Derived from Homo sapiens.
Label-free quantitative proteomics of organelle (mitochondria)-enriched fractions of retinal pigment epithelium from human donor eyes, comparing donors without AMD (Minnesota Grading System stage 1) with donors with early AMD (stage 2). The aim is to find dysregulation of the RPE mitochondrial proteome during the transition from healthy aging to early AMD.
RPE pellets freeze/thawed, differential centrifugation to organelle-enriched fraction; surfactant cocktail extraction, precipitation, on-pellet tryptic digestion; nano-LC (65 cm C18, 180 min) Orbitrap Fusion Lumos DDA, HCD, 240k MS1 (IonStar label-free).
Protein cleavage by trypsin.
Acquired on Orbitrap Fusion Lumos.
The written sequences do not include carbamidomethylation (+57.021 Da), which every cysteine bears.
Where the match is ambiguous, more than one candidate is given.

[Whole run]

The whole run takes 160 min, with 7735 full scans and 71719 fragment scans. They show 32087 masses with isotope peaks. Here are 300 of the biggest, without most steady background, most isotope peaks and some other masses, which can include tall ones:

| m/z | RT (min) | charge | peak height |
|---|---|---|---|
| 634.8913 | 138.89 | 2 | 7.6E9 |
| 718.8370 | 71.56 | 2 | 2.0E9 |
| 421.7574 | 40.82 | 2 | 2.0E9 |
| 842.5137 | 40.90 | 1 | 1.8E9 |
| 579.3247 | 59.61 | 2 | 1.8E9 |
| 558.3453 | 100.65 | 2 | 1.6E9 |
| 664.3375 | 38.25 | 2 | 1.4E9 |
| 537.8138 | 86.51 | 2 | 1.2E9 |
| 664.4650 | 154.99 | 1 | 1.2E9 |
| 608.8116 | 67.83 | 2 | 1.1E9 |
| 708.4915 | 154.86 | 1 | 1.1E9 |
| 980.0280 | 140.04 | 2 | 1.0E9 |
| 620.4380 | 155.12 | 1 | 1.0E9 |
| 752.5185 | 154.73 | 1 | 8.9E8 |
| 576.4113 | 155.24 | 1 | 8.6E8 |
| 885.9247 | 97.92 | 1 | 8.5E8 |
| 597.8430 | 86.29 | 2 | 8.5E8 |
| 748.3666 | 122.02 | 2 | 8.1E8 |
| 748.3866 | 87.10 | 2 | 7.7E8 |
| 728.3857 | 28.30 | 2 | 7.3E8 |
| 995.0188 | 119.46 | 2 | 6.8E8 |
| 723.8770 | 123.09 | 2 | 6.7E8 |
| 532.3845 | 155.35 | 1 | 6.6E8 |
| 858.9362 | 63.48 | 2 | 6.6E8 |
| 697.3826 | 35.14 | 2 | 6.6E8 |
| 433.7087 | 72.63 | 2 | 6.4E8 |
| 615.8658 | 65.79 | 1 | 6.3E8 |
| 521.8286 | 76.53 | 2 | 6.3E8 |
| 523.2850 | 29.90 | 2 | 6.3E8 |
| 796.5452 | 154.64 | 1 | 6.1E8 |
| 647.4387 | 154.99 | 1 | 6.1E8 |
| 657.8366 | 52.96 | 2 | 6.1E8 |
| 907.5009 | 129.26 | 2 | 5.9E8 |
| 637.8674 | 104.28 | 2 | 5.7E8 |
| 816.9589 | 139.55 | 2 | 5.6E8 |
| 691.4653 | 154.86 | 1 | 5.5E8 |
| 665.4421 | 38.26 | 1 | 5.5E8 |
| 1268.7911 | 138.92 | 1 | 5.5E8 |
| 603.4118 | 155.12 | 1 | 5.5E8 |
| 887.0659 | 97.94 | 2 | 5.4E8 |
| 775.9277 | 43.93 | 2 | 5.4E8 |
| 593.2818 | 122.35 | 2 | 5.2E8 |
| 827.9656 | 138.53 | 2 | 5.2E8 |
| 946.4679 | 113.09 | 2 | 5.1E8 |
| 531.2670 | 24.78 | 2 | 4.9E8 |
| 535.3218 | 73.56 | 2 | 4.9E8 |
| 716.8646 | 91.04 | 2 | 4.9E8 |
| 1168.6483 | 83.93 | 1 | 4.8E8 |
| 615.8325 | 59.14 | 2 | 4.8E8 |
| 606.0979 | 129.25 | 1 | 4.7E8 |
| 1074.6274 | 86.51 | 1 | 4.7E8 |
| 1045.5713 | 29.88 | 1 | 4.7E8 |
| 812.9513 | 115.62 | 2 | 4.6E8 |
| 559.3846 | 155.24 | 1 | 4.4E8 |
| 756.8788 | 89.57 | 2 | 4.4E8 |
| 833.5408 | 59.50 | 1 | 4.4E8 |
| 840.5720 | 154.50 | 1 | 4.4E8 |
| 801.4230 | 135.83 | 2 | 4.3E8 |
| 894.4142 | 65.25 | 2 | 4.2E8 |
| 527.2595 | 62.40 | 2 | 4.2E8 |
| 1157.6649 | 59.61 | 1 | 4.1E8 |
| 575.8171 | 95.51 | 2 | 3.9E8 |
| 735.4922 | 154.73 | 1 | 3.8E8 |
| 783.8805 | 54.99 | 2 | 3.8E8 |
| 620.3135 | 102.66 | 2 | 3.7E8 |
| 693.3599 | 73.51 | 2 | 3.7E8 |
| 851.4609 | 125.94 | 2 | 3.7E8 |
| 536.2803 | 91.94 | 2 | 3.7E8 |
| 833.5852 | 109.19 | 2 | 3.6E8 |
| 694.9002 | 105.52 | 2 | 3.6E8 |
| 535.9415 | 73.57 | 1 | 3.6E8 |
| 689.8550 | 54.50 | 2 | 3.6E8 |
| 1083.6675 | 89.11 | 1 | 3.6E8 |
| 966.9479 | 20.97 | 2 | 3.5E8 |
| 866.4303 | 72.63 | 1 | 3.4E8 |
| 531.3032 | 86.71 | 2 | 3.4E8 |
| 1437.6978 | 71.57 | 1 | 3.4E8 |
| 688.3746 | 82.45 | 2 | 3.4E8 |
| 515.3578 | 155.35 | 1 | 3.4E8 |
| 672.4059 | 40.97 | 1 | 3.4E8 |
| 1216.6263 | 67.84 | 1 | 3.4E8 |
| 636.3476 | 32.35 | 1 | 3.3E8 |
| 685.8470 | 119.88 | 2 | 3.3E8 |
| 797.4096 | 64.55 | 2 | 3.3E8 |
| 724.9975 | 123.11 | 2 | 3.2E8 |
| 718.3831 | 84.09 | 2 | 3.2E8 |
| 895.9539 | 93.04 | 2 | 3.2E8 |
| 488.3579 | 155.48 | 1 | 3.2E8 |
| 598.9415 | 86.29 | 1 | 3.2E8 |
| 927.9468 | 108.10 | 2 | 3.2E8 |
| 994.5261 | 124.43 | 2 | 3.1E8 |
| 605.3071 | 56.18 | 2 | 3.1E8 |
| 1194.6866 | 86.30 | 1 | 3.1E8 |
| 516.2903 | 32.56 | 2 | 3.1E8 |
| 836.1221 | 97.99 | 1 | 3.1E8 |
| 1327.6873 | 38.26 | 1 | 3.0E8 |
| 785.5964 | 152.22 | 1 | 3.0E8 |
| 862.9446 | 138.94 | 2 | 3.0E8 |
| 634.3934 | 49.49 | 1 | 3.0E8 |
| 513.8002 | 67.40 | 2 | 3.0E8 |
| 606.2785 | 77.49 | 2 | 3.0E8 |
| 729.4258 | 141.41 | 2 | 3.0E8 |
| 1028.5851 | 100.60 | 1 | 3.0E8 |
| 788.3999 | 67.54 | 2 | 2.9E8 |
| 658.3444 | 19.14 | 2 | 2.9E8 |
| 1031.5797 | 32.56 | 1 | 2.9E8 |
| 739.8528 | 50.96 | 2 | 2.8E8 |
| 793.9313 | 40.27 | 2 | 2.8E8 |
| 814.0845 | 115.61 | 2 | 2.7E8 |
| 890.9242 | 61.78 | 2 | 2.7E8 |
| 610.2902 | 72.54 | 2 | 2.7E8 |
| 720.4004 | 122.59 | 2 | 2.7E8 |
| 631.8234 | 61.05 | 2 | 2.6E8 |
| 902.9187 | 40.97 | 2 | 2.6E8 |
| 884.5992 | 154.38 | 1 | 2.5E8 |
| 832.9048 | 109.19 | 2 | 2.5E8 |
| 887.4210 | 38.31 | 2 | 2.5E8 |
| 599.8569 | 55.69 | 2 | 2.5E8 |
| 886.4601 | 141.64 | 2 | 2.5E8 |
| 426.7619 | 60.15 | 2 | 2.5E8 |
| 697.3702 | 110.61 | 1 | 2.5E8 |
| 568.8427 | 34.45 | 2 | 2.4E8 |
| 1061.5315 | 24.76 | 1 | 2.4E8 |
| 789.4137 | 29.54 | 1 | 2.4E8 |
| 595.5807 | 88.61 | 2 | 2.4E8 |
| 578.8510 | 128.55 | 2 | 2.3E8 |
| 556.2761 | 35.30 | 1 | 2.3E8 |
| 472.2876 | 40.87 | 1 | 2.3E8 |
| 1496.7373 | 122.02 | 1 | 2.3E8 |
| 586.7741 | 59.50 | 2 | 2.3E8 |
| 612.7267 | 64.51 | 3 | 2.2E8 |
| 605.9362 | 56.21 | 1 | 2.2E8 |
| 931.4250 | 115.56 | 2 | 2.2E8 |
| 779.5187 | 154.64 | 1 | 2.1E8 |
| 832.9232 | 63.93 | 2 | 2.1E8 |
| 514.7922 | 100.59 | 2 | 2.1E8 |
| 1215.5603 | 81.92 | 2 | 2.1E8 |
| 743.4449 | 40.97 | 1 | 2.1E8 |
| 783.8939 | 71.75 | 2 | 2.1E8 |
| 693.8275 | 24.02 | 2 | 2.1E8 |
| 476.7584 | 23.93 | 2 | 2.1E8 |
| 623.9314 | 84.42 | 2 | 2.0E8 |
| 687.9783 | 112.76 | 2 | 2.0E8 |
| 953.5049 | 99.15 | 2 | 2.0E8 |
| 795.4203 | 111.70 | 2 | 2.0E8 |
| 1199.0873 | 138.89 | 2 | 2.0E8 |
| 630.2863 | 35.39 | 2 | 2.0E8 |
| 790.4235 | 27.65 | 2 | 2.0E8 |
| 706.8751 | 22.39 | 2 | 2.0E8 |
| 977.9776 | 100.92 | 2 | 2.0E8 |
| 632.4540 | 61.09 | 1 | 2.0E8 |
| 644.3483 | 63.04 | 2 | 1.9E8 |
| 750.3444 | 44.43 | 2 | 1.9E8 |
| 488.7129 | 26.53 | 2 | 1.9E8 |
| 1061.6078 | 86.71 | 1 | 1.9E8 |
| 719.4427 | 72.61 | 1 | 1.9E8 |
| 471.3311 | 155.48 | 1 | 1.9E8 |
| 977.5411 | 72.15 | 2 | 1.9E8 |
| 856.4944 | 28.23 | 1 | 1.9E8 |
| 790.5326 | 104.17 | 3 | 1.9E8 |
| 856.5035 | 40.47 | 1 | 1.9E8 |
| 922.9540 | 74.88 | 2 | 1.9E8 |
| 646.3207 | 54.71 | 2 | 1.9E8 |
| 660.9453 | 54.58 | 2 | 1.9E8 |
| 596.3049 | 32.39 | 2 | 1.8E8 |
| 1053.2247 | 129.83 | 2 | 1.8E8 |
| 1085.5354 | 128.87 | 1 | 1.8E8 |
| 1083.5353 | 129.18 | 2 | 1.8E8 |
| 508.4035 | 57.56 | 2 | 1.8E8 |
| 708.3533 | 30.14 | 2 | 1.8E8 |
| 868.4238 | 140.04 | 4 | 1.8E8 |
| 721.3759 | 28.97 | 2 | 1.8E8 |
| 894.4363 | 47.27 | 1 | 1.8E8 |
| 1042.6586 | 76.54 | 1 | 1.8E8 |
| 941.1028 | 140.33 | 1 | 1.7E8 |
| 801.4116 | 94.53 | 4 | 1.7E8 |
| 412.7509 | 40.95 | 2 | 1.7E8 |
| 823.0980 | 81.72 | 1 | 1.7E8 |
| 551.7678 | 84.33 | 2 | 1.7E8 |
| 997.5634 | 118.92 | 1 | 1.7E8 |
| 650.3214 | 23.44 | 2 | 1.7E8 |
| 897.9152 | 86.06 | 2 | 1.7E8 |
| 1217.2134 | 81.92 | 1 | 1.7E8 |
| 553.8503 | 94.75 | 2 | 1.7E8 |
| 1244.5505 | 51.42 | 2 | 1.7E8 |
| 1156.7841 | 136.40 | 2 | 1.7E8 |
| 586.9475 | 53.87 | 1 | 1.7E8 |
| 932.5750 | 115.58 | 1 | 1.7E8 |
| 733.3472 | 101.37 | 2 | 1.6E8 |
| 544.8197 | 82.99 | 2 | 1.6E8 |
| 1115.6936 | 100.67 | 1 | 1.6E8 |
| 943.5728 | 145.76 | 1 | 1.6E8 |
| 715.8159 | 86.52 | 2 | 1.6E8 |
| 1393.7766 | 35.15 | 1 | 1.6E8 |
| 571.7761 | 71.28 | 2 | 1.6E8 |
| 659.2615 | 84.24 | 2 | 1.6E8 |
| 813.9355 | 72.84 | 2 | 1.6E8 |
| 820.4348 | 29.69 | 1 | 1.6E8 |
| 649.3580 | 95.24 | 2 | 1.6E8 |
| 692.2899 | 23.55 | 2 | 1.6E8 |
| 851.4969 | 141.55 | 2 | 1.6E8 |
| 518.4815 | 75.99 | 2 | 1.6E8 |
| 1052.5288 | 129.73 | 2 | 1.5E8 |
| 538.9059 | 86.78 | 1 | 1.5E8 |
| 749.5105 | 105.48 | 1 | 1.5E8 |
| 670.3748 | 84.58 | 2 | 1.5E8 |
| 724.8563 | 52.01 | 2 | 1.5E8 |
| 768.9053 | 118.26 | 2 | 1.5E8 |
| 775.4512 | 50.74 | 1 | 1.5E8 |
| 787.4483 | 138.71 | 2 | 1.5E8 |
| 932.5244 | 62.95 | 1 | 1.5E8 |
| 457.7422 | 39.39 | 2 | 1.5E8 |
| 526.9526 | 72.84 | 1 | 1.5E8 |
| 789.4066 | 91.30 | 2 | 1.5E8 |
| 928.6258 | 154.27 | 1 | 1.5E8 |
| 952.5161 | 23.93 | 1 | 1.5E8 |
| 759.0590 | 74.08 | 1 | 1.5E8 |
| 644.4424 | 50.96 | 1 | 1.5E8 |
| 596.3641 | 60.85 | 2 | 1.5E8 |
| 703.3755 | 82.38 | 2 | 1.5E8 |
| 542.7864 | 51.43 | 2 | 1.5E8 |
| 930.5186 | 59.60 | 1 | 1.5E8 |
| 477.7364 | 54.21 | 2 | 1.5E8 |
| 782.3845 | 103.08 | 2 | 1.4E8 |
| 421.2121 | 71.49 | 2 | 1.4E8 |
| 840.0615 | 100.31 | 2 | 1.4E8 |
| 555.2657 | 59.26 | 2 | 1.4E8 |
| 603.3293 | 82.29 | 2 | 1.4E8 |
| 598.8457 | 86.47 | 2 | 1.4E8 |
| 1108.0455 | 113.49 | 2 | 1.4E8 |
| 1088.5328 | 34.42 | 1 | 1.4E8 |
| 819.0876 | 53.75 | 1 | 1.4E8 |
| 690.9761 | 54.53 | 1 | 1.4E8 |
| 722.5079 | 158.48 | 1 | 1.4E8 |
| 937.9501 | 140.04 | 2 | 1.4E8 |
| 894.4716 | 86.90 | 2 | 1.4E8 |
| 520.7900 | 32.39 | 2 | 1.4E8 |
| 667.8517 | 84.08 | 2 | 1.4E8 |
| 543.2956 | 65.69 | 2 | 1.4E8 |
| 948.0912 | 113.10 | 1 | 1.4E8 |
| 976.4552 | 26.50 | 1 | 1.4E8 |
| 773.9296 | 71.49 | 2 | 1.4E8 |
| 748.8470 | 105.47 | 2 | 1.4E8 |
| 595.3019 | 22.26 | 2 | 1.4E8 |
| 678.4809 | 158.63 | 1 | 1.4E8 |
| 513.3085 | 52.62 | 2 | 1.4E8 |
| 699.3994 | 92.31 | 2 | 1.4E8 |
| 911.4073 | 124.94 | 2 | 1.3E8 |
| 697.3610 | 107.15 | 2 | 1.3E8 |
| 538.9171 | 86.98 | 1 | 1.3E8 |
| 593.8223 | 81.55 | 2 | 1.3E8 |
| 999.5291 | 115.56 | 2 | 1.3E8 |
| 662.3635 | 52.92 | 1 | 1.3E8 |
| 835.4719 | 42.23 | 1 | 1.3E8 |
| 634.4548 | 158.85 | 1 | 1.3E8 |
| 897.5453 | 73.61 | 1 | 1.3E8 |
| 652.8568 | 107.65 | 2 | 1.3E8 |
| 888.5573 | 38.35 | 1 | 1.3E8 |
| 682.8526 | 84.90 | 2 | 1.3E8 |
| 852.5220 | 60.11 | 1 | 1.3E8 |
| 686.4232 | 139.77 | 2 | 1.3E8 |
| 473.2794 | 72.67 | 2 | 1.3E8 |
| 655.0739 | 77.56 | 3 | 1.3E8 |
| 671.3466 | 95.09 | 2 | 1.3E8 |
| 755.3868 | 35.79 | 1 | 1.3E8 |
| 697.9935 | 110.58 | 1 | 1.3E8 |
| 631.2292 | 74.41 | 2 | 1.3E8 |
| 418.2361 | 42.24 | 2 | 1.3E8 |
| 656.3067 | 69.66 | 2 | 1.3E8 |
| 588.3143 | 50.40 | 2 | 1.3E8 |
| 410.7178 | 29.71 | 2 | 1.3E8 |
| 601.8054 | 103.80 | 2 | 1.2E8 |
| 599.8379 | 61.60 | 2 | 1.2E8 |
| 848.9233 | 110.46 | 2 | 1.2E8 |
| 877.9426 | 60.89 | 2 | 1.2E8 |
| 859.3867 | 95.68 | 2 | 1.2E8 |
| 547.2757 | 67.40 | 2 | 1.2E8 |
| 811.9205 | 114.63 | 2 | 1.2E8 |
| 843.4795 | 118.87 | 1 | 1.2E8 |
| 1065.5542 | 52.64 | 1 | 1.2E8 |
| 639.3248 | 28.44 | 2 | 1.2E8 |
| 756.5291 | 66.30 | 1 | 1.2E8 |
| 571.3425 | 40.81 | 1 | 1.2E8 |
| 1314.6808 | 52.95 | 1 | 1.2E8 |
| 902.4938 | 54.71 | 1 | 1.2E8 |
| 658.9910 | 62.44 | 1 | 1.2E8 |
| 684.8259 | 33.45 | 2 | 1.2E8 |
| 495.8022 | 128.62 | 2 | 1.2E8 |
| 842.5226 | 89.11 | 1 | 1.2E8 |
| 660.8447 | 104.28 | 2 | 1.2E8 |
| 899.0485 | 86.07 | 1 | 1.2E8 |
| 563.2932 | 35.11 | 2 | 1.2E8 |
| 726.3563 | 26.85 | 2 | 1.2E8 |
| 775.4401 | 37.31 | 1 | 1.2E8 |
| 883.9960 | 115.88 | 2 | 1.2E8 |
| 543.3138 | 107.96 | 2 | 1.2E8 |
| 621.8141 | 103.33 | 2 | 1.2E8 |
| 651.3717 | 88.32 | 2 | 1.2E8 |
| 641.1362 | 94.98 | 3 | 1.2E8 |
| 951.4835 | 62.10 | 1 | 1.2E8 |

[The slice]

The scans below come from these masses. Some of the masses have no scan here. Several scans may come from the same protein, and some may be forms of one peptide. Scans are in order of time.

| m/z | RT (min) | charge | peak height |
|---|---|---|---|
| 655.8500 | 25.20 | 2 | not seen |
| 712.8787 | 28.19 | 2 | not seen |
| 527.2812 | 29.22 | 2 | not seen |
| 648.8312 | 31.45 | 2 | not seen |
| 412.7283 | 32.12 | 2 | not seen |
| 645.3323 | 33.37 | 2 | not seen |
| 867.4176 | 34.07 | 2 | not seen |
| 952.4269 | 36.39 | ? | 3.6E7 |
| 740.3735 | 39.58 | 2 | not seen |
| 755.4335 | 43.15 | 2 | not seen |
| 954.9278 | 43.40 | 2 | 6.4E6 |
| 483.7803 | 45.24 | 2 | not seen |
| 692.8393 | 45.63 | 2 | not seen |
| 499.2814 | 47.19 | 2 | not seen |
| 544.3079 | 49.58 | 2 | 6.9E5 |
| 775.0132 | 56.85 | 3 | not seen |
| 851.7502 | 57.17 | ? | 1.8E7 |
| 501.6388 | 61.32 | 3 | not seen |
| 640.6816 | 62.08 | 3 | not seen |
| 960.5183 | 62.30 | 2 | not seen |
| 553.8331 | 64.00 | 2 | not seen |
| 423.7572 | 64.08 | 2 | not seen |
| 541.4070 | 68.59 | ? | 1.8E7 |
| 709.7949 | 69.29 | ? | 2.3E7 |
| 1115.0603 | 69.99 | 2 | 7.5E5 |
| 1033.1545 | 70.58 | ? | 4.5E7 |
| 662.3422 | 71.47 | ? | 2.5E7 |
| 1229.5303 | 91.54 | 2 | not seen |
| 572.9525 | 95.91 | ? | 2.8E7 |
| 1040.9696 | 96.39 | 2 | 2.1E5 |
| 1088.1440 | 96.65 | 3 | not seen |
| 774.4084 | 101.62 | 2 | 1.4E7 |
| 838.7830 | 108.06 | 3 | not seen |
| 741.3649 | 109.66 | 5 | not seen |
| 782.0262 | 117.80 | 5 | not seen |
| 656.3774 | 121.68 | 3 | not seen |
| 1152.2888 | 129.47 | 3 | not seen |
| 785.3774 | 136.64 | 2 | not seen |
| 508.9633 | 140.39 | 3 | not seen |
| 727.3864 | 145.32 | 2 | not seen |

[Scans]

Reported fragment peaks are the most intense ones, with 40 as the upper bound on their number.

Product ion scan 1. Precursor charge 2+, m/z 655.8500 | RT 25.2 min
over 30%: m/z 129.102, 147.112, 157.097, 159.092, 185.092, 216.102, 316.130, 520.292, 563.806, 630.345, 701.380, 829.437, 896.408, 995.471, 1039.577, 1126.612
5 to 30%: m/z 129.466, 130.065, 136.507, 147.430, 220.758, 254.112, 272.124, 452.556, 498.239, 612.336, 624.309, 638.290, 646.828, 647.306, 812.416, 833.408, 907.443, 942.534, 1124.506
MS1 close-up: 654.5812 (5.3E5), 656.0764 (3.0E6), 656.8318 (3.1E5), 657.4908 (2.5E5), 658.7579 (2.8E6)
Fragment ions:
147.112 → y1 +K
630.345 → y5
701.380 → y6 +A
829.437 → y7 +Q
942.534 → y8 +L
1039.577 → y9 +P
520.292 → y9(2+)
1126.612 → y10 +S
563.806 → y10(2+)
612.336 → y11(2+) +P
185.092 → b2 +SP
272.124 → b3 +S
907.443 → b9
129.102 → y1-H2O
812.416 → y7-NH3
254.112 → b3-H2O
157.097 → a2
Rank 1: SPSPLQAPEKEK (0.99)
From: Protein EFR3 homolog B (EFR3B, Q9Y2G0)

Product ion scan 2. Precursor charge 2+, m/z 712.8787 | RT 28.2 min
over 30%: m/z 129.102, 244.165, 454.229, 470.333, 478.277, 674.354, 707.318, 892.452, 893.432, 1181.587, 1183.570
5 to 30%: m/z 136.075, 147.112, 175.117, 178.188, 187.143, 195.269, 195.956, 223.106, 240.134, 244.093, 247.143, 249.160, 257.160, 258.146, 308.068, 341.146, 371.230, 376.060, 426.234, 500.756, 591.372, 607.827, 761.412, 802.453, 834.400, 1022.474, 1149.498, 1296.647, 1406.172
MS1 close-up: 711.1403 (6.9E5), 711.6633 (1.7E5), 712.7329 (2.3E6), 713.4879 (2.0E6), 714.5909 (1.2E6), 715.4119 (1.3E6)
Fragment ions:
147.112 → y1 +K
244.165 → y2 +P
478.277 → y4 +PH
892.452 → y8
1183.570 → y10 +YQ
1296.647 → y11 +I
834.400 → b7
1181.587 → b10 +LPH
129.102 → y1-H2O
136.075 → imm. Y
Rank 1: KIYQGEDLPHPK (0.99)
From: Atlastin-3 (ATL3, Q6DD88)

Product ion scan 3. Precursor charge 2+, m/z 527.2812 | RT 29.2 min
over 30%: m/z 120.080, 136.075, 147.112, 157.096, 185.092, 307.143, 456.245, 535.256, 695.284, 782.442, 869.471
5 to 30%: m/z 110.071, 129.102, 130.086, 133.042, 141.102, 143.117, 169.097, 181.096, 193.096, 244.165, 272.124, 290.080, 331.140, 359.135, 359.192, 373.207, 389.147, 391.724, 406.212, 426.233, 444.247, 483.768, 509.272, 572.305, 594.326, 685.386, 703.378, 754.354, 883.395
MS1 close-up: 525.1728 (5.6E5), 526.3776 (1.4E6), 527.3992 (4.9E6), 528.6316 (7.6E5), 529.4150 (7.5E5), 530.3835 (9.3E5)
Relative to scan 1, the neutral mass is about 257.14 Da lighter. The peaks in common include that scan's b2, b3 and y1. Shifted by that mass: that scan's y5 to 373.207 (y3 here), y6 to 444.247 (y4 here), y7 to 572.305 (y5 here), y8 to 685.386 (y6 here), y9 to 782.442 (y7 here).
Fragment ions:
147.112 → y1 +K
373.207 → y3 +PE
444.247 → y4 +A
572.305 → y5 +Q
685.386 → y6 +L
782.442 → y7 +P
391.724 → y7(2+)
869.471 → y8 +S
483.768 → y9(2+) +P
185.092 → b2 +SP
272.124 → b3 +S
129.102 → y1-H2O
130.086 → y1-NH3
426.233 → y4-H2O
157.096 → a2
594.326 → internal PSPLQA
Rank 1: SPSPLQAPEK (0.99)
From: Protein EFR3 homolog B (EFR3B, Q9Y2G0)

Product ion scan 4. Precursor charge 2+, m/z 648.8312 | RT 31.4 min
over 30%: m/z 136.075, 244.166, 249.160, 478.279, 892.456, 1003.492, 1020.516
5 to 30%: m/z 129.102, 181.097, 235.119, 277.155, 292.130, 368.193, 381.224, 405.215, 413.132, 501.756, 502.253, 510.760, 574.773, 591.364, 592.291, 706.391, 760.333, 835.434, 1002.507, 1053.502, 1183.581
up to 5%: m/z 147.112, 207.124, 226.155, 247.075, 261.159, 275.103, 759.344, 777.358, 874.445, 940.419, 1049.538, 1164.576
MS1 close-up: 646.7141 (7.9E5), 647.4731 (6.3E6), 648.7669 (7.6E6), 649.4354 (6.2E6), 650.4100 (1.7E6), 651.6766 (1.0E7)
Relative to scan 2, the neutral mass is about 128.10 Da lighter. The peaks in common include scan 2's y1, y2, y4, y8 and y10. Moved by the same mass: scan 2's b10 to 1053.502 (b9 here).
Fragment ions:
147.112 → y1 +K
244.166 → y2 +P
381.224 → y3 +H
478.279 → y4 +P
591.364 → y5 +L
706.391 → y6 +D
835.434 → y7 +E
892.456 → y8 +G
1020.516 → y9 +Q
510.760 → y9(2+)
1183.581 → y10 +Y
592.291 → y10(2+)
277.155 → b2 +IY
405.215 → b3 +Q
1053.502 → b9
129.102 → y1-H2O
226.155 → y2-H2O
874.445 → y8-H2O
1002.507 → y9-H2O
1003.492 → y9-NH3
501.756 → y9-H2O(2+)
502.253 → y9-NH3(2+)
249.160 → a2
207.124 → internal PH-CO
235.119 → internal PH
292.130 → internal YQ
136.075 → imm. Y
Rank 1: IYQGEDLPHPK (0.99)
From: Atlastin-3 (ATL3, Q6DD88)

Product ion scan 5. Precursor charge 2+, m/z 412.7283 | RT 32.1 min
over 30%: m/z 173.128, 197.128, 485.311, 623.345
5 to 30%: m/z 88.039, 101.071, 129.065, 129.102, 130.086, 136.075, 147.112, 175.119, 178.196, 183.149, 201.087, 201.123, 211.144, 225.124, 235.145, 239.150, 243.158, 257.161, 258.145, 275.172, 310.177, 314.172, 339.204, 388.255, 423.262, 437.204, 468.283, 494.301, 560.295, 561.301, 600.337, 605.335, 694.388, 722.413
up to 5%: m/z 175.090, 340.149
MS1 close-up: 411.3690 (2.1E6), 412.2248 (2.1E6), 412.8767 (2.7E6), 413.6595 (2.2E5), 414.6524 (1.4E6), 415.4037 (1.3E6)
Fragment ions:
147.112 → y1 +K
275.172 → y2 +Q
388.255 → y3 +I
485.311 → y4 +P
243.158 → y4(2+)
600.337 → y5 +D
225.124 → b2 +(pyro)-EL
340.149 → b3 +D
437.204 → b4 +P
129.102 → y1-H2O
130.086 → y1-NH3
257.161 → y2-H2O
258.145 → y2-NH3
468.283 → y4-NH3
197.128 → a2
339.204 → internal PIQ
88.039 → imm. D
101.071 → imm. Q
Rank 1: (pyro)-ELDPIQK (0.75); else something unlisted (0.25)
From: ATP synthase peripheral stalk subunit F6, mitochondrial (ATP5PF, P18859), if the peptide is right

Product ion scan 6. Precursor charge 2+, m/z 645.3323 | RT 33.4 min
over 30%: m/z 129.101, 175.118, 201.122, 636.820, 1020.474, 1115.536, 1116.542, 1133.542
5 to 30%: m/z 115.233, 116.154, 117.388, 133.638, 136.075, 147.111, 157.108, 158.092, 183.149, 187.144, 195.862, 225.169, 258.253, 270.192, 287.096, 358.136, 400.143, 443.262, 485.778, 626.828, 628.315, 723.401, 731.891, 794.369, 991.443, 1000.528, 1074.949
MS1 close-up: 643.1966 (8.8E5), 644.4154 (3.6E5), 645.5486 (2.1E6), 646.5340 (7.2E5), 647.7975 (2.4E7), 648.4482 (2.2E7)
Fragment ions:
175.118 → y1 +R
794.369 → y6
1020.474 → y8 +PE
1133.542 → y9 +L
270.192 → b2 +RL
723.401 → b6
1000.528 → b8 +YN
1115.536 → b9 +D
157.108 → y1-H2O
158.092 → y1-NH3
1116.542 → y9-NH3
636.820 → prec-NH3(2+)
136.075 → imm. Y
Rank 1: RLPENLYNDR (0.99)
From: Cytochrome b-c1 complex subunit 7 (UQCRB, P14927)

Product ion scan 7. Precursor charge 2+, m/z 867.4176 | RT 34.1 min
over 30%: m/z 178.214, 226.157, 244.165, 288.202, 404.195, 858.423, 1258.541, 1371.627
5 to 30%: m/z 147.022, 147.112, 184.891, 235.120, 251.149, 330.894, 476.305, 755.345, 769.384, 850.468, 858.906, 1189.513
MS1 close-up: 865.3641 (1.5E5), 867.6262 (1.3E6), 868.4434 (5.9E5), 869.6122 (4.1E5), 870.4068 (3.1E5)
Fragment ions:
147.112 → y1 +K
244.165 → y2 +P
404.195 → y3 +C
1258.541 → y10
1371.627 → y11 +L
226.157 → b2 +KP
476.305 → b4 +HL
858.423 → prec-H2O(2+)
858.906 → prec-NH3(2+)
235.120 → internal PH
251.149 → internal HL
Rank 1: KPHLYEGDNLYCPK (0.90)
From: Tetratricopeptide repeat protein 7A (TTC7A, Q9ULT0)

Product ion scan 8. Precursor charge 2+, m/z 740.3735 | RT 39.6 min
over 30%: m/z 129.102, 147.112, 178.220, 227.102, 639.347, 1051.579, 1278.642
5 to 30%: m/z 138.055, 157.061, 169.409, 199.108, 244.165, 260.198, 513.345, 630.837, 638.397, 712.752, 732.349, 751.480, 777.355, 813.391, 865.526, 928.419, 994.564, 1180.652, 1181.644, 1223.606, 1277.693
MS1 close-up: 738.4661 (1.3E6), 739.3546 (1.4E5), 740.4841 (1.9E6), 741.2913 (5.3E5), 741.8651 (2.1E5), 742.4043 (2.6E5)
Fragment ions:
147.112 → y1 +K
260.198 → y2 +L
638.397 → y6
751.480 → y7 +I
865.526 → y8 +N
994.564 → y9 +E
1051.579 → y10 +G
1277.693 → y12 +PE
639.347 → y12(2+)
129.102 → y1-H2O
630.837 → y12-NH3(2+)
199.108 → internal PE-CO
227.102 → internal PE
Rank 1: SDPEGENIHAGLLK (0.99)
From: Pyridoxal-dependent decarboxylase domain-containing protein 1 (PDXDC1, Q6P996)

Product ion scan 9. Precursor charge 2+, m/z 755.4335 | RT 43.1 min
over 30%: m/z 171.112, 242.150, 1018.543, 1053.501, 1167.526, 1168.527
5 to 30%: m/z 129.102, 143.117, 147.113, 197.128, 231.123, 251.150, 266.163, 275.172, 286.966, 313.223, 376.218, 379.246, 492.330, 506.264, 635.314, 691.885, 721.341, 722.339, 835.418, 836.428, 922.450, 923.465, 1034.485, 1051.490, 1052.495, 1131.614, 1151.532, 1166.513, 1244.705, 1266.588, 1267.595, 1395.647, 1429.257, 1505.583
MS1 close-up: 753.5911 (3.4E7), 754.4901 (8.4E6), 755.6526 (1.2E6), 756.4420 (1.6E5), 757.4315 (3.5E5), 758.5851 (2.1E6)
Fragment ions:
147.113 → y1 +K
1018.543 → y10
1131.614 → y11 +L
1244.705 → y12 +L
266.163 → b2 +KH
379.246 → b3 +L
492.330 → b4 +L
129.102 → y1-H2O
Rank 1: KHLLPVTTADLSSK (0.90)
From: Solute carrier family 35 member E1 (SLC35E1, Q96K37)

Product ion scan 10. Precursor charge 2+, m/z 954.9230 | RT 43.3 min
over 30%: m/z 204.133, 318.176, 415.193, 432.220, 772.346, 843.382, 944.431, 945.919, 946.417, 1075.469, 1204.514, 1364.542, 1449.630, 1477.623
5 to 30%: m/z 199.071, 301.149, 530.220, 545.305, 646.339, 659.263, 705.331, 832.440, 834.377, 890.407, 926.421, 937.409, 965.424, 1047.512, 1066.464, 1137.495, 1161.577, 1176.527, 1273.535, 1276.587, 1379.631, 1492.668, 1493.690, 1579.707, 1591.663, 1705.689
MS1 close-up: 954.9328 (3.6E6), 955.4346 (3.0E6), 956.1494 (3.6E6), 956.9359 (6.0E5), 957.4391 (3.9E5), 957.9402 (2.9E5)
Fragment ions:
204.133 → y2 +GK
318.176 → y3 +N
432.220 → y4 +N
545.305 → y5 +I
705.331 → y6 +C
834.377 → y7 +E
965.424 → y8 +M
1066.464 → y9 +T
1137.495 → y10 +A
1379.631 → y12 +EI
890.407 → y15(2+) +RED
415.193 → b3 +ERE
530.220 → b4 +D
659.263 → b5 +E
772.346 → b6 +I
843.382 → b7 +A
944.431 → b8 +T
1075.469 → b9 +M
1204.514 → b10 +E
1364.542 → b11 +C
1477.623 → b12 +I
1591.663 → b13 +N
301.149 → y3-NH3
926.421 → b8-H2O
1176.527 → a10
1449.630 → a12
945.919 → prec-H2O(2+)
946.417 → prec-NH3(2+)
Rank 1: EREDEIATMECINNGK (0.99)
From: 4-trimethylaminobutyraldehyde dehydrogenase (ALDH9A1, P49189)
Another precursor seems to contribute: ESLSSEDNSQSVQEELK [z=2] - y5 646.339, y7 832.440, y10 1161.577, y13 1492.668, y14 1579.707

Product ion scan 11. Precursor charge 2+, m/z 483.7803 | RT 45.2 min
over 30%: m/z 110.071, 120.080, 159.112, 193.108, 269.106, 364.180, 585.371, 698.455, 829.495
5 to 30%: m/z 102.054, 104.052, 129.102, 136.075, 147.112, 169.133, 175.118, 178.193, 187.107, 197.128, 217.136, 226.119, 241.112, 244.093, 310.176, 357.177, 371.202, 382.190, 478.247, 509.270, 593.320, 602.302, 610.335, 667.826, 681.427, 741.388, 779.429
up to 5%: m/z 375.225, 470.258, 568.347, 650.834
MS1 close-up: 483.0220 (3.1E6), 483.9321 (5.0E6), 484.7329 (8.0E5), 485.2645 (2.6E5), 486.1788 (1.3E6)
Fragment ions:
175.118 → y1 +R
585.371 → y5
698.455 → y6 +L
829.495 → y7 +M
269.106 → b2 +HM
382.190 → b3 +L
568.347 → y5-NH3
681.427 → y6-NH3
364.180 → b3-H2O
241.112 → a2
104.052 → imm. M
110.071 → imm. H
Rank 1: HMLPTVLR (0.99)
From: Serine/threonine-protein phosphatase 2A 65 kDa regulatory subunit A alpha isoform (PPP2R1A, P30153)

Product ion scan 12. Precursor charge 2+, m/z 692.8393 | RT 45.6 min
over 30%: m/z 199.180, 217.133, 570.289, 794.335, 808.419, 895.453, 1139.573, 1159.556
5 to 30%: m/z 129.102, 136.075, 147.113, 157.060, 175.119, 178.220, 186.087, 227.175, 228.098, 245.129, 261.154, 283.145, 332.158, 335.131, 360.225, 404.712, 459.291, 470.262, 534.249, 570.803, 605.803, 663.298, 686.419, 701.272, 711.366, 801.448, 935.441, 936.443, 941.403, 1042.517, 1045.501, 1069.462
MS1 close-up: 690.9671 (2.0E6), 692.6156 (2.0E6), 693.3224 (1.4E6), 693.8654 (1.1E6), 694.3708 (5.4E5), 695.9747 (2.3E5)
Fragment ions:
147.113 → y1 +K
470.262 → y4 +PPE
711.366 → y7 +PSG
808.419 → y8 +P
404.712 → y8(2+)
895.453 → y9 +S
1042.517 → y10 +F
1139.573 → y11 +P
570.289 → y11(2+)
605.803 → y12(2+) +A
129.102 → y1-H2O
157.060 → b2-H2O
228.098 → b3-H2O
332.158 → internal PFS
Rank 1: SSAPFSPPSGPPEK (0.99)
From: Rootletin (CROCC, Q5TZA2)
Another precursor seems to contribute: GGAEQFMEETER [z=2] - y1 175.119, b3 186.087, y4 534.249, y5 663.298, y6 794.335, y7 941.403, y8 1069.462

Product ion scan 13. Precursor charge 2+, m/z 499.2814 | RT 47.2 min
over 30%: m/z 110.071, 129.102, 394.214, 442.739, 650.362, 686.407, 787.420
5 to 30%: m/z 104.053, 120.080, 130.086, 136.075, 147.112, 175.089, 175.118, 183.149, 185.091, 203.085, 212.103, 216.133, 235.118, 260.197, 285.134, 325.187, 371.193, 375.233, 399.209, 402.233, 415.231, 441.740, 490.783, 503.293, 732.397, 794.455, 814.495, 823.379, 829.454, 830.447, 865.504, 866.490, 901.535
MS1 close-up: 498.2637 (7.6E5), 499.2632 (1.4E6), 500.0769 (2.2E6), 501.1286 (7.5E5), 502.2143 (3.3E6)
Fragment ions:
175.118 → y1 +R
375.233 → y3 +LS
503.293 → y4 +Q
650.362 → y5 +F
787.420 → y6 +H
394.214 → y6(2+)
442.739 → y7(2+) +P
183.149 → a2
235.118 → internal PH
285.134 → internal HF
110.071 → imm. H
120.080 → imm. F
Rank 1: LPHFQLSR (0.99)
From: Transmembrane protein 33 (TMEM33, P57088)

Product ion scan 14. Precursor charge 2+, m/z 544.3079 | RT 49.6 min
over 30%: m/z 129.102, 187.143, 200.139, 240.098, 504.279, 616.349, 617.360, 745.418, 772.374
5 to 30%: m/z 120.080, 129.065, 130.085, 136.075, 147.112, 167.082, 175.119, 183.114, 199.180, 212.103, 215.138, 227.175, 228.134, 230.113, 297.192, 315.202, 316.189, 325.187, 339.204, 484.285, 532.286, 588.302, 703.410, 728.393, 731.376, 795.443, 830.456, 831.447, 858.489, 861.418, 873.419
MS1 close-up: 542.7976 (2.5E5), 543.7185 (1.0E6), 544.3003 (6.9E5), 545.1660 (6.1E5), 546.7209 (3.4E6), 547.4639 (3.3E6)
Fragment ions:
175.119 → y1 +R
504.279 → y4 +TVE
617.360 → y5 +L
745.418 → y6 +Q
129.065 → b2 +AG
230.113 → b3 +T
728.393 → y6-NH3
212.103 → b3-H2O
325.187 → b4-H2O
Rank 1: AGTLQLTVER (0.99)
From: Rootletin (CROCC, Q5TZA2)

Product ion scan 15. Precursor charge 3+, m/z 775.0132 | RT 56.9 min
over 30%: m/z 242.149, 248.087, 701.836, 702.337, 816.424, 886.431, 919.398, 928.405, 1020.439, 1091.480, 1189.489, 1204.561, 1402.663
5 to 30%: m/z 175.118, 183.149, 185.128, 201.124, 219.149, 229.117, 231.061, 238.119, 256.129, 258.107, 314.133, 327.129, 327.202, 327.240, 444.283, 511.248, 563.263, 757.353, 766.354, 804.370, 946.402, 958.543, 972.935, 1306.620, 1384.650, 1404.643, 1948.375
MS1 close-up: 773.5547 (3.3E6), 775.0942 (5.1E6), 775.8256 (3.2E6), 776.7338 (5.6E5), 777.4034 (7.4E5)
Fragment ions: nothing assigned
Rank 1: no reliable match

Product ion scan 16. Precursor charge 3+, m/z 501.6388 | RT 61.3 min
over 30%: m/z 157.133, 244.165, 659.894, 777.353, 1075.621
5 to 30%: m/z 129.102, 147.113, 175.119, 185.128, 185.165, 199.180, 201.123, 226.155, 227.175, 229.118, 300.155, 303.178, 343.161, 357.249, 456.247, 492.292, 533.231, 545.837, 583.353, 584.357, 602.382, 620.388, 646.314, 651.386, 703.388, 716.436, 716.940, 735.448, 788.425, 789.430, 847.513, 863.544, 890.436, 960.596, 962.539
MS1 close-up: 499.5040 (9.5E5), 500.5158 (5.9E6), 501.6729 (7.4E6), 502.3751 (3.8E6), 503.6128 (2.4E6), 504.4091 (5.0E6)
Fragment ions:
147.113 → y1 +K
244.165 → y2 +P
357.249 → y3 +L
735.448 → y6 +HQI
863.544 → y7 +K
545.837 → y9(2+) +NL
602.382 → y10(2+) +L
659.894 → y11(2+) +D
716.436 → y12(2+) +L
185.128 → b2 +AL
300.155 → b3 +D
129.102 → y1-H2O
226.155 → y2-H2O
651.386 → y11-NH3(2+)
157.133 → a2
199.180 → internal IL-CO
201.123 → internal LD-CO
227.175 → internal IL
229.118 → internal LD
343.161 → internal DLN
456.247 → internal LDLN
492.292 → internal HQIL
716.940 → y12(2+) iso1
Rank 1: ALDLNLKHQILPK (0.99)
From: Cytochrome b-c1 complex subunit 7 (UQCRB, P14927)

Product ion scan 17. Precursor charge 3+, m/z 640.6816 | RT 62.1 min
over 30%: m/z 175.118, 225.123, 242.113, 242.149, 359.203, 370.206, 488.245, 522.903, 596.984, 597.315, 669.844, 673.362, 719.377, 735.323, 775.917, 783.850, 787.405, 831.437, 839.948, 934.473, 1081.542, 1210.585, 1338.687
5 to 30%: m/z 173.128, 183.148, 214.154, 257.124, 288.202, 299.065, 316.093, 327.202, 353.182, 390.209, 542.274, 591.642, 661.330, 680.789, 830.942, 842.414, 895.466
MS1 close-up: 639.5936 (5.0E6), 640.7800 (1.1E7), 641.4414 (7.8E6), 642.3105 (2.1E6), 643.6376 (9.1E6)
Fragment ions:
175.118 → y1 +R
359.203 → y3 +PS
488.245 → y4 +E
673.362 → y6 +GK
787.405 → y7 +N
934.473 → y8 +F
1081.542 → y9 +F
1210.585 → y10 +E
1338.687 → y11 +K
669.844 → y11(2+)
719.377 → y12(2+) +V
775.917 → y13(2+) +L
839.948 → y14(2+) +Q
242.149 → b2 +IQ
370.206 → b3 +Q
661.330 → y11-NH3(2+)
830.942 → y14-H2O(2+)
831.437 → y14-NH3(2+)
895.466 → y15-NH3(2+)
225.123 → b2-NH3
353.182 → b3-NH3
214.154 → a2
257.124 → internal QQ
Rank 1: IQQLVKEFFNGKEPSR (0.99)
From: Endoplasmic reticulum chaperone BiP (HSPA5, P11021)

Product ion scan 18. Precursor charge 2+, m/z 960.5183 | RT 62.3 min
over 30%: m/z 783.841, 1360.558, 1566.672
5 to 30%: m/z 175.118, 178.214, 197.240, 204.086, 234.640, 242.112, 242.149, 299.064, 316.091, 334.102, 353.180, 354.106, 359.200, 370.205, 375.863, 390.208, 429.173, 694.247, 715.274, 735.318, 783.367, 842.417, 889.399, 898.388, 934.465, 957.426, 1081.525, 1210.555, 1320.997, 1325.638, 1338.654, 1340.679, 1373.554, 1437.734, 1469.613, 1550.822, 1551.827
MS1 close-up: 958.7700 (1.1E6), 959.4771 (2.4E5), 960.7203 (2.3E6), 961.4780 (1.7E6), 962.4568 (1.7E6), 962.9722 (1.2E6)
The same neutral mass as scan 17, in a different charge state and at about the same time. Recurring here: that scan's b2, b3, y1, y3, y8 and y9.
Fragment ions:
175.118 → y1 +R
359.200 → y3 +PS
934.465 → y8
1081.525 → y9 +F
1338.654 → y11 +KE
1437.734 → y12 +V
1550.822 → y13 +L
242.149 → b2 +IQ
370.205 → b3 +Q
353.180 → b3-NH3
1551.827 → y13 iso1
Rank 1: IQQLVKEFFNGKEPSR (0.99)
From: Endoplasmic reticulum chaperone BiP (HSPA5, P11021)
Another precursor seems to contribute: SGPLPPGGWDDSHLDSAGR [z=2] - b3 242.112, y4 390.208, y9 957.426, y15 1566.672

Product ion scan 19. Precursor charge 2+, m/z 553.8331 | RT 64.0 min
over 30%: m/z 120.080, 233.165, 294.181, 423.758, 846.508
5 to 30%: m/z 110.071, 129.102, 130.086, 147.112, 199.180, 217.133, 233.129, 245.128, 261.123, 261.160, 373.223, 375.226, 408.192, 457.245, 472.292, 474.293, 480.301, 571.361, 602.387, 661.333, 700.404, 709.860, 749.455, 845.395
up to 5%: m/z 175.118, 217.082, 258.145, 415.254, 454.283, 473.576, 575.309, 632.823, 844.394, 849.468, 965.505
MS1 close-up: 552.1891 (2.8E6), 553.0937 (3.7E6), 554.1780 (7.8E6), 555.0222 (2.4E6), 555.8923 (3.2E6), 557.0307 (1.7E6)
Fragment ions:
147.112 → y1 +K
375.226 → y3 +VE
474.293 → y4 +V
602.387 → y5 +K
749.455 → y6 +F
846.508 → y7 +P
423.758 → y7(2+)
480.301 → y8(2+) +L
261.160 → b2 +FL
129.102 → y1-H2O
130.086 → y1-NH3
258.145 → y2-H2O
233.165 → a2
217.133 → internal PF-CO
245.128 → internal PF
373.223 → internal PFK
472.292 → internal PFKV
571.361 → internal PFKVV
700.404 → internal PFKVVE
120.080 → imm. F
Rank 1: FLPFKVVEK (0.99)
From: Endoplasmic reticulum chaperone BiP (HSPA5, P11021)

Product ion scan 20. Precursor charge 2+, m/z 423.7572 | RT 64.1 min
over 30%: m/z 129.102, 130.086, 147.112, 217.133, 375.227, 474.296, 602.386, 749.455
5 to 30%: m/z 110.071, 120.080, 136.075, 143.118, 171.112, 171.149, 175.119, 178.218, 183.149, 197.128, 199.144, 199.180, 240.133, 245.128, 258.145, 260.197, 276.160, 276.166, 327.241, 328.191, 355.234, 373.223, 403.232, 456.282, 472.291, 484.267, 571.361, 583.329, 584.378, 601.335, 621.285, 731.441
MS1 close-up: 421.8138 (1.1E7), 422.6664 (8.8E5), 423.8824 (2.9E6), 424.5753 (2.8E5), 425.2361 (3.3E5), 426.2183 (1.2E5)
Relative to scan 19, the neutral mass is about 260.15 Da lighter. Recurring here: that scan's y1, y3, y4, y5 and y6.
Fragment ions:
147.112 → y1 +K
375.227 → y3 +VE
474.296 → y4 +V
602.386 → y5 +K
749.455 → y6 +F
245.128 → b2 +PF
373.223 → b3 +K
472.291 → b4 +V
571.361 → b5 +V
129.102 → y1-H2O
130.086 → y1-NH3
258.145 → y2-H2O
456.282 → y4-H2O
584.378 → y5-H2O
731.441 → y6-H2O
217.133 → a2
171.149 → internal VV-CO
199.144 → internal VV
327.241 → internal KVV
120.080 → imm. F
Rank 1: PFKVVEK (0.99)
From: Endoplasmic reticulum chaperone BiP (HSPA5, P11021)

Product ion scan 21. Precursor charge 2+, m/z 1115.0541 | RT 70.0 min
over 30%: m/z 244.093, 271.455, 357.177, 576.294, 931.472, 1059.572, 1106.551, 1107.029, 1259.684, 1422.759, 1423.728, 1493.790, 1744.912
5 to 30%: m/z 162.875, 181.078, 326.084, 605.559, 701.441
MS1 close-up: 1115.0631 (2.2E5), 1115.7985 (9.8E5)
Fragment ions:
576.294 → y5
931.472 → y8 +NQI
1059.572 → y9 +K
1259.684 → y11 +SL
1422.759 → y12 +Y
1493.790 → y13 +A
244.093 → b2 +NE
357.177 → b3 +L
1106.551 → prec-NH3(2+)
Rank 1: NELESYAYSLKNQIGDKEK (0.90)
From: Endoplasmic reticulum chaperone BiP (HSPA5, P11021)

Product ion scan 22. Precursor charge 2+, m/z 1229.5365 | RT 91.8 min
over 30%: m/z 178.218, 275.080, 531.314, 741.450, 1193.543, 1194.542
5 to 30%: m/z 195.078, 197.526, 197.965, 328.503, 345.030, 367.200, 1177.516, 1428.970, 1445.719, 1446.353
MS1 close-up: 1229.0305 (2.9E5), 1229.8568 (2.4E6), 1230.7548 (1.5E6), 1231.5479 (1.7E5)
Fragment ions:
531.314 → y5
741.450 → y7 +PL
1445.719 → y13
275.080 → b2 +NC
Rank 1: NCSGTFCDACSTNELPLPSSIK (0.60); else something unlisted (0.40)
From: Isoform 3 of Protein RUFY3 (RUFY3, Q7L099-3) (or a close relative), if the peptide is right

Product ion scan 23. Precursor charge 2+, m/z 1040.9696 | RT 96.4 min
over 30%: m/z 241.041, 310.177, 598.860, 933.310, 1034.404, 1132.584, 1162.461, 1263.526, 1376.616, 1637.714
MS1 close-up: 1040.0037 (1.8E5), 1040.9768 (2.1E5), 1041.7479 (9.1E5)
Fragment ions:
1034.404 → y9
1162.461 → y10 +Q
1263.526 → y11 +T
1376.616 → y12 +L
1637.714 → y14 +NF
Rank 1: GALMANFLTQGQVCCN(-nh3)GTR (0.20); else GALMANFLTQGQ(-nh3)VCCNGTR (0.15); else something unlisted (0.65)
These differ only in where the modification sits.
From: 4-trimethylaminobutyraldehyde dehydrogenase (ALDH9A1, P49189), if the peptide is right

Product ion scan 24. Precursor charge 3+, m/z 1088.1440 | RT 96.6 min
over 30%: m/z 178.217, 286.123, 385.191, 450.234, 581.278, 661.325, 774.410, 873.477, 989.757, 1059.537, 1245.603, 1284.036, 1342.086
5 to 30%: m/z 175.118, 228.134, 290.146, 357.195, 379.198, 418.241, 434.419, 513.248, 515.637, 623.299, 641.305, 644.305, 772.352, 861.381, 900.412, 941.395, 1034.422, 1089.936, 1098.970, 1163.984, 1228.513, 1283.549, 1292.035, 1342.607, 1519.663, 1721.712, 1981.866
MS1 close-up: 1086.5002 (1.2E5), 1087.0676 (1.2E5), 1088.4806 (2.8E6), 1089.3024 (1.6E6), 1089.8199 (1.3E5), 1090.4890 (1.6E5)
Fragment ions:
175.118 → y1 +R
290.146 → y2 +D
418.241 → y3 +K
661.325 → y5 +NE
774.410 → y6 +I
873.477 → y7 +V
1059.537 → y9 +GE
1245.603 → y11 +GE
623.299 → y11(2+)
1519.663 → y13 +CN
1721.712 → y15 +SD
861.381 → y15(2+)
941.395 → y16(2+) +C
1034.422 → y18(2+) +SV
1163.984 → y20(2+) +MQ
1292.035 → y22(2+) +QQ
989.757 → y26(3+)
450.234 → b5
581.278 → b6 +M
644.305 → y5-NH3
379.198 → y6-NH3(2+)
1342.607 → y12-NH3
1089.936 → y19-NH3(2+)
1283.549 → y22-NH3(2+)
228.134 → internal VQ
286.123 → internal PGM
385.191 → internal PGMV
513.248 → internal PGMVQ
641.305 → internal PGMVQQ
Rank 1: (pyro)-QLAPGMVQQMQSVCSDCNGEGEVINEKDR (0.99)
From: DnaJ homolog subfamily A member 2 (DNAJA2, O60884)

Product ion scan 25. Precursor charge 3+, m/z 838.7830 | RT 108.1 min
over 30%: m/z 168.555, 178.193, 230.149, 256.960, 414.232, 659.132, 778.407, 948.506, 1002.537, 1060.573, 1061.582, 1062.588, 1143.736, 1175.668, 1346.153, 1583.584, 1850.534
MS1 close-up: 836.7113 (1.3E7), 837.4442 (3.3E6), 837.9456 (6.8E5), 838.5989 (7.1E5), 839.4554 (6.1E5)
Fragment ions:
778.407 → y6
948.506 → y8 +GI
414.232 → b4
Rank 1: (ac)-ATKAVCVLKGDGPVQGIINFEQK (0.60); else something unlisted (0.40)
From: Superoxide dismutase [Cu-Zn] (SOD1, P00441), if the peptide is right

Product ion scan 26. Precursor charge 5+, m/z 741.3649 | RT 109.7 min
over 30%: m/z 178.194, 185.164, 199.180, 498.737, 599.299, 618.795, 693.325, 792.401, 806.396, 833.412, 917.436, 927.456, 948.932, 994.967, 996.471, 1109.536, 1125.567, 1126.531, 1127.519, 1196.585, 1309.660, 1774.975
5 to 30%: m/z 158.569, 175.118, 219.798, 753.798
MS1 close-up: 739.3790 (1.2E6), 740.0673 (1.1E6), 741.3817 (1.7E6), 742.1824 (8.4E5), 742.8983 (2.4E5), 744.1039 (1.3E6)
Fragment ions:
175.118 → y1 +R
927.456 → y8
996.471 → y9 +S(-h2o)
498.737 → y9(2+)
1109.536 → y10 +L
1196.585 → y11 +S
1309.660 → y12 +I
693.325 → b7
792.401 → b8 +V
917.436 → b19-NH3(2+)
Rank 1: HVGDLGNVTADKDGVADVSIEDSVISLS(-h2o)GDHCIIGR (0.30); else HVGDLGNVTADKDGVADVSIEDSVISLSGD(-h2o)HCIIGR (0.10); else something unlisted (0.60)
These differ only in where the modification sits.
From: Superoxide dismutase [Cu-Zn] (SOD1, P00441), if the peptide is right

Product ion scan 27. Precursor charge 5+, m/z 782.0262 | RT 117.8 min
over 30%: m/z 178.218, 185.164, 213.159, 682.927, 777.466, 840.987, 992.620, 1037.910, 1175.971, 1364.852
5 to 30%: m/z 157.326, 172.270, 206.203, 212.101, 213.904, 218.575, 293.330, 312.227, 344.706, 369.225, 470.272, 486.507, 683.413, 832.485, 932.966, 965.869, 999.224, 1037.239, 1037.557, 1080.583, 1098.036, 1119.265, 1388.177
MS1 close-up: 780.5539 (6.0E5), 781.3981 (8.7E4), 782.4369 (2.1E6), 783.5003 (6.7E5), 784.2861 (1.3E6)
Fragment ions:
369.225 → y3 +PPR
470.272 → y4 +T
992.620 → y9
1364.852 → y12 +PFK
682.927 → y12(2+)
840.987 → y15(2+) +QST
965.869 → y26(3+)
1037.239 → y28(3+) +DV
213.159 → b2 +IV
312.227 → b3 +V
832.485 → y15-NH3(2+)
185.164 → a2
Rank 1: IVVAGNNEDVSFSRPADLDLIQSTPFKPLALKTPPR (0.90)
From: Mitochondrial fission factor (MFF, Q9GZY8)

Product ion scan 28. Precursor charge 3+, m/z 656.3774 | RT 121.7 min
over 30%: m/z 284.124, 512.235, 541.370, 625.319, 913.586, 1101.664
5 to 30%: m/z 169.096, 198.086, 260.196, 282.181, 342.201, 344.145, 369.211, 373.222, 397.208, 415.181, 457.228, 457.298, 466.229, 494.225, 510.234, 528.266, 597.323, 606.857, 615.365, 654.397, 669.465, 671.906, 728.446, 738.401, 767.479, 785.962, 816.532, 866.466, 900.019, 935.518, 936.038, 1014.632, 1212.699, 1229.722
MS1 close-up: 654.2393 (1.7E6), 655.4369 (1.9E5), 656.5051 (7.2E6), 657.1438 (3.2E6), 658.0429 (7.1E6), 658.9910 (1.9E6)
Fragment ions:
260.196 → y2 +LK
541.370 → y5 +PLA
669.465 → y6 +K
816.532 → y7 +F
913.586 → y8 +P
457.298 → y8(2+)
1014.632 → y9 +T
1101.664 → y10 +S
1229.722 → y11 +Q
615.365 → y11(2+)
671.906 → y12(2+) +I
728.446 → y13(2+) +L
785.962 → y14(2+) +D
900.019 → y16(2+) +DL
169.096 → b2 +PA
284.124 → b3 +D
397.208 → b4 +L
512.235 → b5 +D
625.319 → b6 +L
738.401 → b7 +I
866.466 → b8 +Q
1212.699 → y11-NH3
606.857 → y11-NH3(2+)
494.225 → b5-H2O
369.211 → a4
597.323 → a6
282.181 → internal PLA
342.201 → internal LDL
344.145 → internal DLD
373.222 → internal PFK
415.181 → internal ADLD
457.228 → internal DLDL
654.397 → internal PFKPLA
Rank 1: PADLDLIQSTPFKPLALK (0.99)
From: Mitochondrial fission factor (MFF, Q9GZY8)

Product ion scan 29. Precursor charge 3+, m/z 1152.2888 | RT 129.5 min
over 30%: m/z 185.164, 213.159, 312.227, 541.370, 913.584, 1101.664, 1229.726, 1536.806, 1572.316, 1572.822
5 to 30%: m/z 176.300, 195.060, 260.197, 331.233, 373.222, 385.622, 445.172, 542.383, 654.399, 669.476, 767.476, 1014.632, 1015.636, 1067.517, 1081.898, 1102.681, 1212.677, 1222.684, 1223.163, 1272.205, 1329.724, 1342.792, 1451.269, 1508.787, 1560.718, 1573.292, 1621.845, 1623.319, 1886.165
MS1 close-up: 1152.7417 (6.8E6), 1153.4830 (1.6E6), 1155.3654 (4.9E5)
Compared with scan 27, this peptide measures about 451.25 Da lighter. The peaks in common include scan 27's b2 and b3. Moved by the same mass: that scan's y9 to 541.370 (y5 here), y12 to 913.584 (y8 here).
Fragment ions:
260.197 → y2 +LK
331.233 → y3 +A
541.370 → y5 +PL
913.584 → y8 +PFK
1014.632 → y9 +T
1101.664 → y10 +S
1229.726 → y11 +Q
1222.684 → y22(2+)
1272.205 → y23(2+) +V
1329.724 → y24(2+) +D
1451.269 → y26(2+) +NE
1536.806 → y28(2+) +GN
1572.316 → y29(2+) +A
1621.845 → y30(2+) +V
213.159 → b2 +IV
312.227 → b3 +V
185.164 → a2
373.222 → internal PFK
654.399 → internal PFKPLA
1015.636 → y9 iso1
1572.822 → y29(2+) iso1
Rank 1: IVVAGNNEDVSFSRPADLDLIQSTPFKPLALK (0.99)
From: Mitochondrial fission factor (MFF, Q9GZY8)

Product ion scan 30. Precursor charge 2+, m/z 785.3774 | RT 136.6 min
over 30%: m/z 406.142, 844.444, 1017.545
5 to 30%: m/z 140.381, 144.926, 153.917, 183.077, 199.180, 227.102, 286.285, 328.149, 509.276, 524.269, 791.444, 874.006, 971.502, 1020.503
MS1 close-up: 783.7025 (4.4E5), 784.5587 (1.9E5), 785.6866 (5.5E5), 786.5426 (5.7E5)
Fragment ions:
791.444 → y7
1017.545 → y9 +PE
509.276 → y9(2+)
406.142 → b3 +(pyro)-QYM
227.102 → internal PE
328.149 → internal PET
Rank 1: (pyro)-QYMFPETLTISEK (0.90)
From: Alpha-1,6-mannosyl-glycoprotein 2-beta-N-acetylglucosaminyltransferase (MGAT2, Q10469)

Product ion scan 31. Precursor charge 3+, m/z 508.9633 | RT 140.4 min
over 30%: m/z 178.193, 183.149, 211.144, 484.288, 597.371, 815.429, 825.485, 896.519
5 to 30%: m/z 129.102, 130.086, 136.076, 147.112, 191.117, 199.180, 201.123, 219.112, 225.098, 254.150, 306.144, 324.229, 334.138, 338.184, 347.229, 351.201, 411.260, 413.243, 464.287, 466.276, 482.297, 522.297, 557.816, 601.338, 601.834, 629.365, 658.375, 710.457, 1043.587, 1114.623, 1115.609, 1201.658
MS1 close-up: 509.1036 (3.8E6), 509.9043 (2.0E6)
Fragment ions:
147.112 → y1 +K
347.229 → y3 +SL
484.288 → y4 +H
597.371 → y5 +I
710.457 → y6 +I
825.485 → y7 +D
413.243 → y7(2+)
896.519 → y8 +A
1043.587 → y9 +F
522.297 → y9(2+)
1114.623 → y10 +A
557.816 → y10(2+)
1201.658 → y11 +S
601.338 → y11(2+)
211.144 → b2 +PL
324.229 → b3 +L
411.260 → b4 +S
482.297 → b5 +A
629.365 → b6 +F
815.429 → b8 +AD
129.102 → y1-H2O
130.086 → y1-NH3
466.276 → y4-H2O
464.287 → b5-H2O
183.149 → a2
191.117 → internal AF-CO
201.123 → internal LS
219.112 → internal AF
225.098 → internal HS
306.144 → internal SAF
334.138 → internal FAD
338.184 → internal IHS
601.834 → y11(2+) iso1
Rank 1: PLLSAFADIIHSLK (0.99)
From: Acyl-CoA (8-3)-desaturase (FADS1, O60427)

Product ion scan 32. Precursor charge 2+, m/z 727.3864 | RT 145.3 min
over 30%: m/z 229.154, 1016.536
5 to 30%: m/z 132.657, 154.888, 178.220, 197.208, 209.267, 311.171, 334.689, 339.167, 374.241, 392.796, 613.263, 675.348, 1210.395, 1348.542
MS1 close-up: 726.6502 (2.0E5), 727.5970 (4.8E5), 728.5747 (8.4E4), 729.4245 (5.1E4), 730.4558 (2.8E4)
Fragment ions:
374.241 → y4
675.348 → y6 +WD
1016.536 → y9 +DLL
339.167 → b4
311.171 → a4
Rank 1: (pyro)-QGGLVDLLWDGGLK (0.90)
From: Glycerol-3-phosphate acyltransferase 4 (GPAT4, Q86UL3)

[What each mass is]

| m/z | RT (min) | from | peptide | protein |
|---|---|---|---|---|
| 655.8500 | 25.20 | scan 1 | SPSPLQAPEKEK | EFR3B |
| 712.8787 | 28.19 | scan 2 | KIYQGEDLPHPK | ATL3 |
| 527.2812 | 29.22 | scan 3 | SPSPLQAPEK | EFR3B |
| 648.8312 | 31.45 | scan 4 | IYQGEDLPHPK | ATL3 |
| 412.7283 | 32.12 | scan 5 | (pyro)-ELDPIQK (uncertain) | ATP5PF, if the peptide is right |
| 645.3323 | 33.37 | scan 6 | RLPENLYNDR | UQCRB |
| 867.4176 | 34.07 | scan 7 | KPHLYEGDNLYCPK | TTC7A |
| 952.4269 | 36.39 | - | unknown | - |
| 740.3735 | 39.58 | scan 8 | SDPEGENIHAGLLK | PDXDC1 |
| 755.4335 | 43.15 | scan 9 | KHLLPVTTADLSSK | SLC35E1 |
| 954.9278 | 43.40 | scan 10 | EREDEIATMECINNGK | ALDH9A1 |
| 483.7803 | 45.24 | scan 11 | HMLPTVLR | PPP2R1A |
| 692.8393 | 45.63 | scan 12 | SSAPFSPPSGPPEK | CROCC |
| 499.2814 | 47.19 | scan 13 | LPHFQLSR | TMEM33 |
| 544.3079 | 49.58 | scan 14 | AGTLQLTVER | CROCC |
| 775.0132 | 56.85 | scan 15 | unknown | - |
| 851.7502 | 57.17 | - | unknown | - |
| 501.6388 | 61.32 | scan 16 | ALDLNLKHQILPK | UQCRB |
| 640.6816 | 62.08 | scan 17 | IQQLVKEFFNGKEPSR | HSPA5 |
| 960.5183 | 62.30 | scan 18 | IQQLVKEFFNGKEPSR | HSPA5 |
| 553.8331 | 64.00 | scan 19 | FLPFKVVEK | HSPA5 |
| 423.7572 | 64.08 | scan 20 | PFKVVEK | HSPA5 |
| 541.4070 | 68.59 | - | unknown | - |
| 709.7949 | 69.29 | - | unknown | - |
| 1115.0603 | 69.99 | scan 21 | NELESYAYSLKNQIGDKEK | HSPA5 |
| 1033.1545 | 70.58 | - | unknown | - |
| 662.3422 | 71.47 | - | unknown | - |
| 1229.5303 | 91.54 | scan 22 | NCSGTFCDACSTNELPLPSSIK (uncertain) | RUFY3 (or a close relative), if the peptide is right |
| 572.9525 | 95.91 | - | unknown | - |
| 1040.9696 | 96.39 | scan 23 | GALMANFLTQGQVCCN(-nh3)GTR (only a guess) | ALDH9A1, if the peptide is right |
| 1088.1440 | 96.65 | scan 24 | (pyro)-QLAPGMVQQMQSVCSDCNGEGEVINEKDR | DNAJA2 |
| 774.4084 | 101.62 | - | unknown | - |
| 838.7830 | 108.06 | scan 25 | (ac)-ATKAVCVLKGDGPVQGIINFEQK (uncertain) | SOD1, if the peptide is right |
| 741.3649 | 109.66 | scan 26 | HVGDLGNVTADKDGVADVSIEDSVISLS(-h2o)GDHCIIGR (only a guess) | SOD1, if the peptide is right |
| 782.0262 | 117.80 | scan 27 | IVVAGNNEDVSFSRPADLDLIQSTPFKPLALKTPPR | MFF |
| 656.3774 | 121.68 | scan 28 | PADLDLIQSTPFKPLALK | MFF |
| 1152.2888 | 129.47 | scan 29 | IVVAGNNEDVSFSRPADLDLIQSTPFKPLALK | MFF |
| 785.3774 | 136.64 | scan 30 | (pyro)-QYMFPETLTISEK | MGAT2 |
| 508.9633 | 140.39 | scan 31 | PLLSAFADIIHSLK | FADS1 |
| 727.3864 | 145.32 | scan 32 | (pyro)-QGGLVDLLWDGGLK | GPAT4 |

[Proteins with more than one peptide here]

- Scans 1 and 3: 2 peptides of Protein EFR3 homolog B (EFR3B, Q9Y2G0). These scans cover residues 214-225 of its 817 residues.
- Scans 2 and 4: 2 peptides of Atlastin-3 (ATL3, Q6DD88). These scans cover residues 330-341 of its 541 residues.
- Scans 6 and 16: 2 peptides of Cytochrome b-c1 complex subunit 7 (UQCRB, P14927). These scans cover residues 50-59 and 66-78 of its 111 residues.
- Scans 12 and 14: 2 peptides of Rootletin (CROCC, Q5TZA2). These scans cover residues 1700-1709 and 2004-2017 of its 2017 residues.
- Scans 17, 18, 19, 20 and 21: 4 peptides of Endoplasmic reticulum chaperone BiP (HSPA5, P11021). These scans cover residues 114-122, 371-386 and 563-581 of its 654 residues.
- Scans 27, 28 and 29: 3 peptides of Mitochondrial fission factor (MFF, Q9GZY8). These scans cover residues 83-118 of its 342 residues.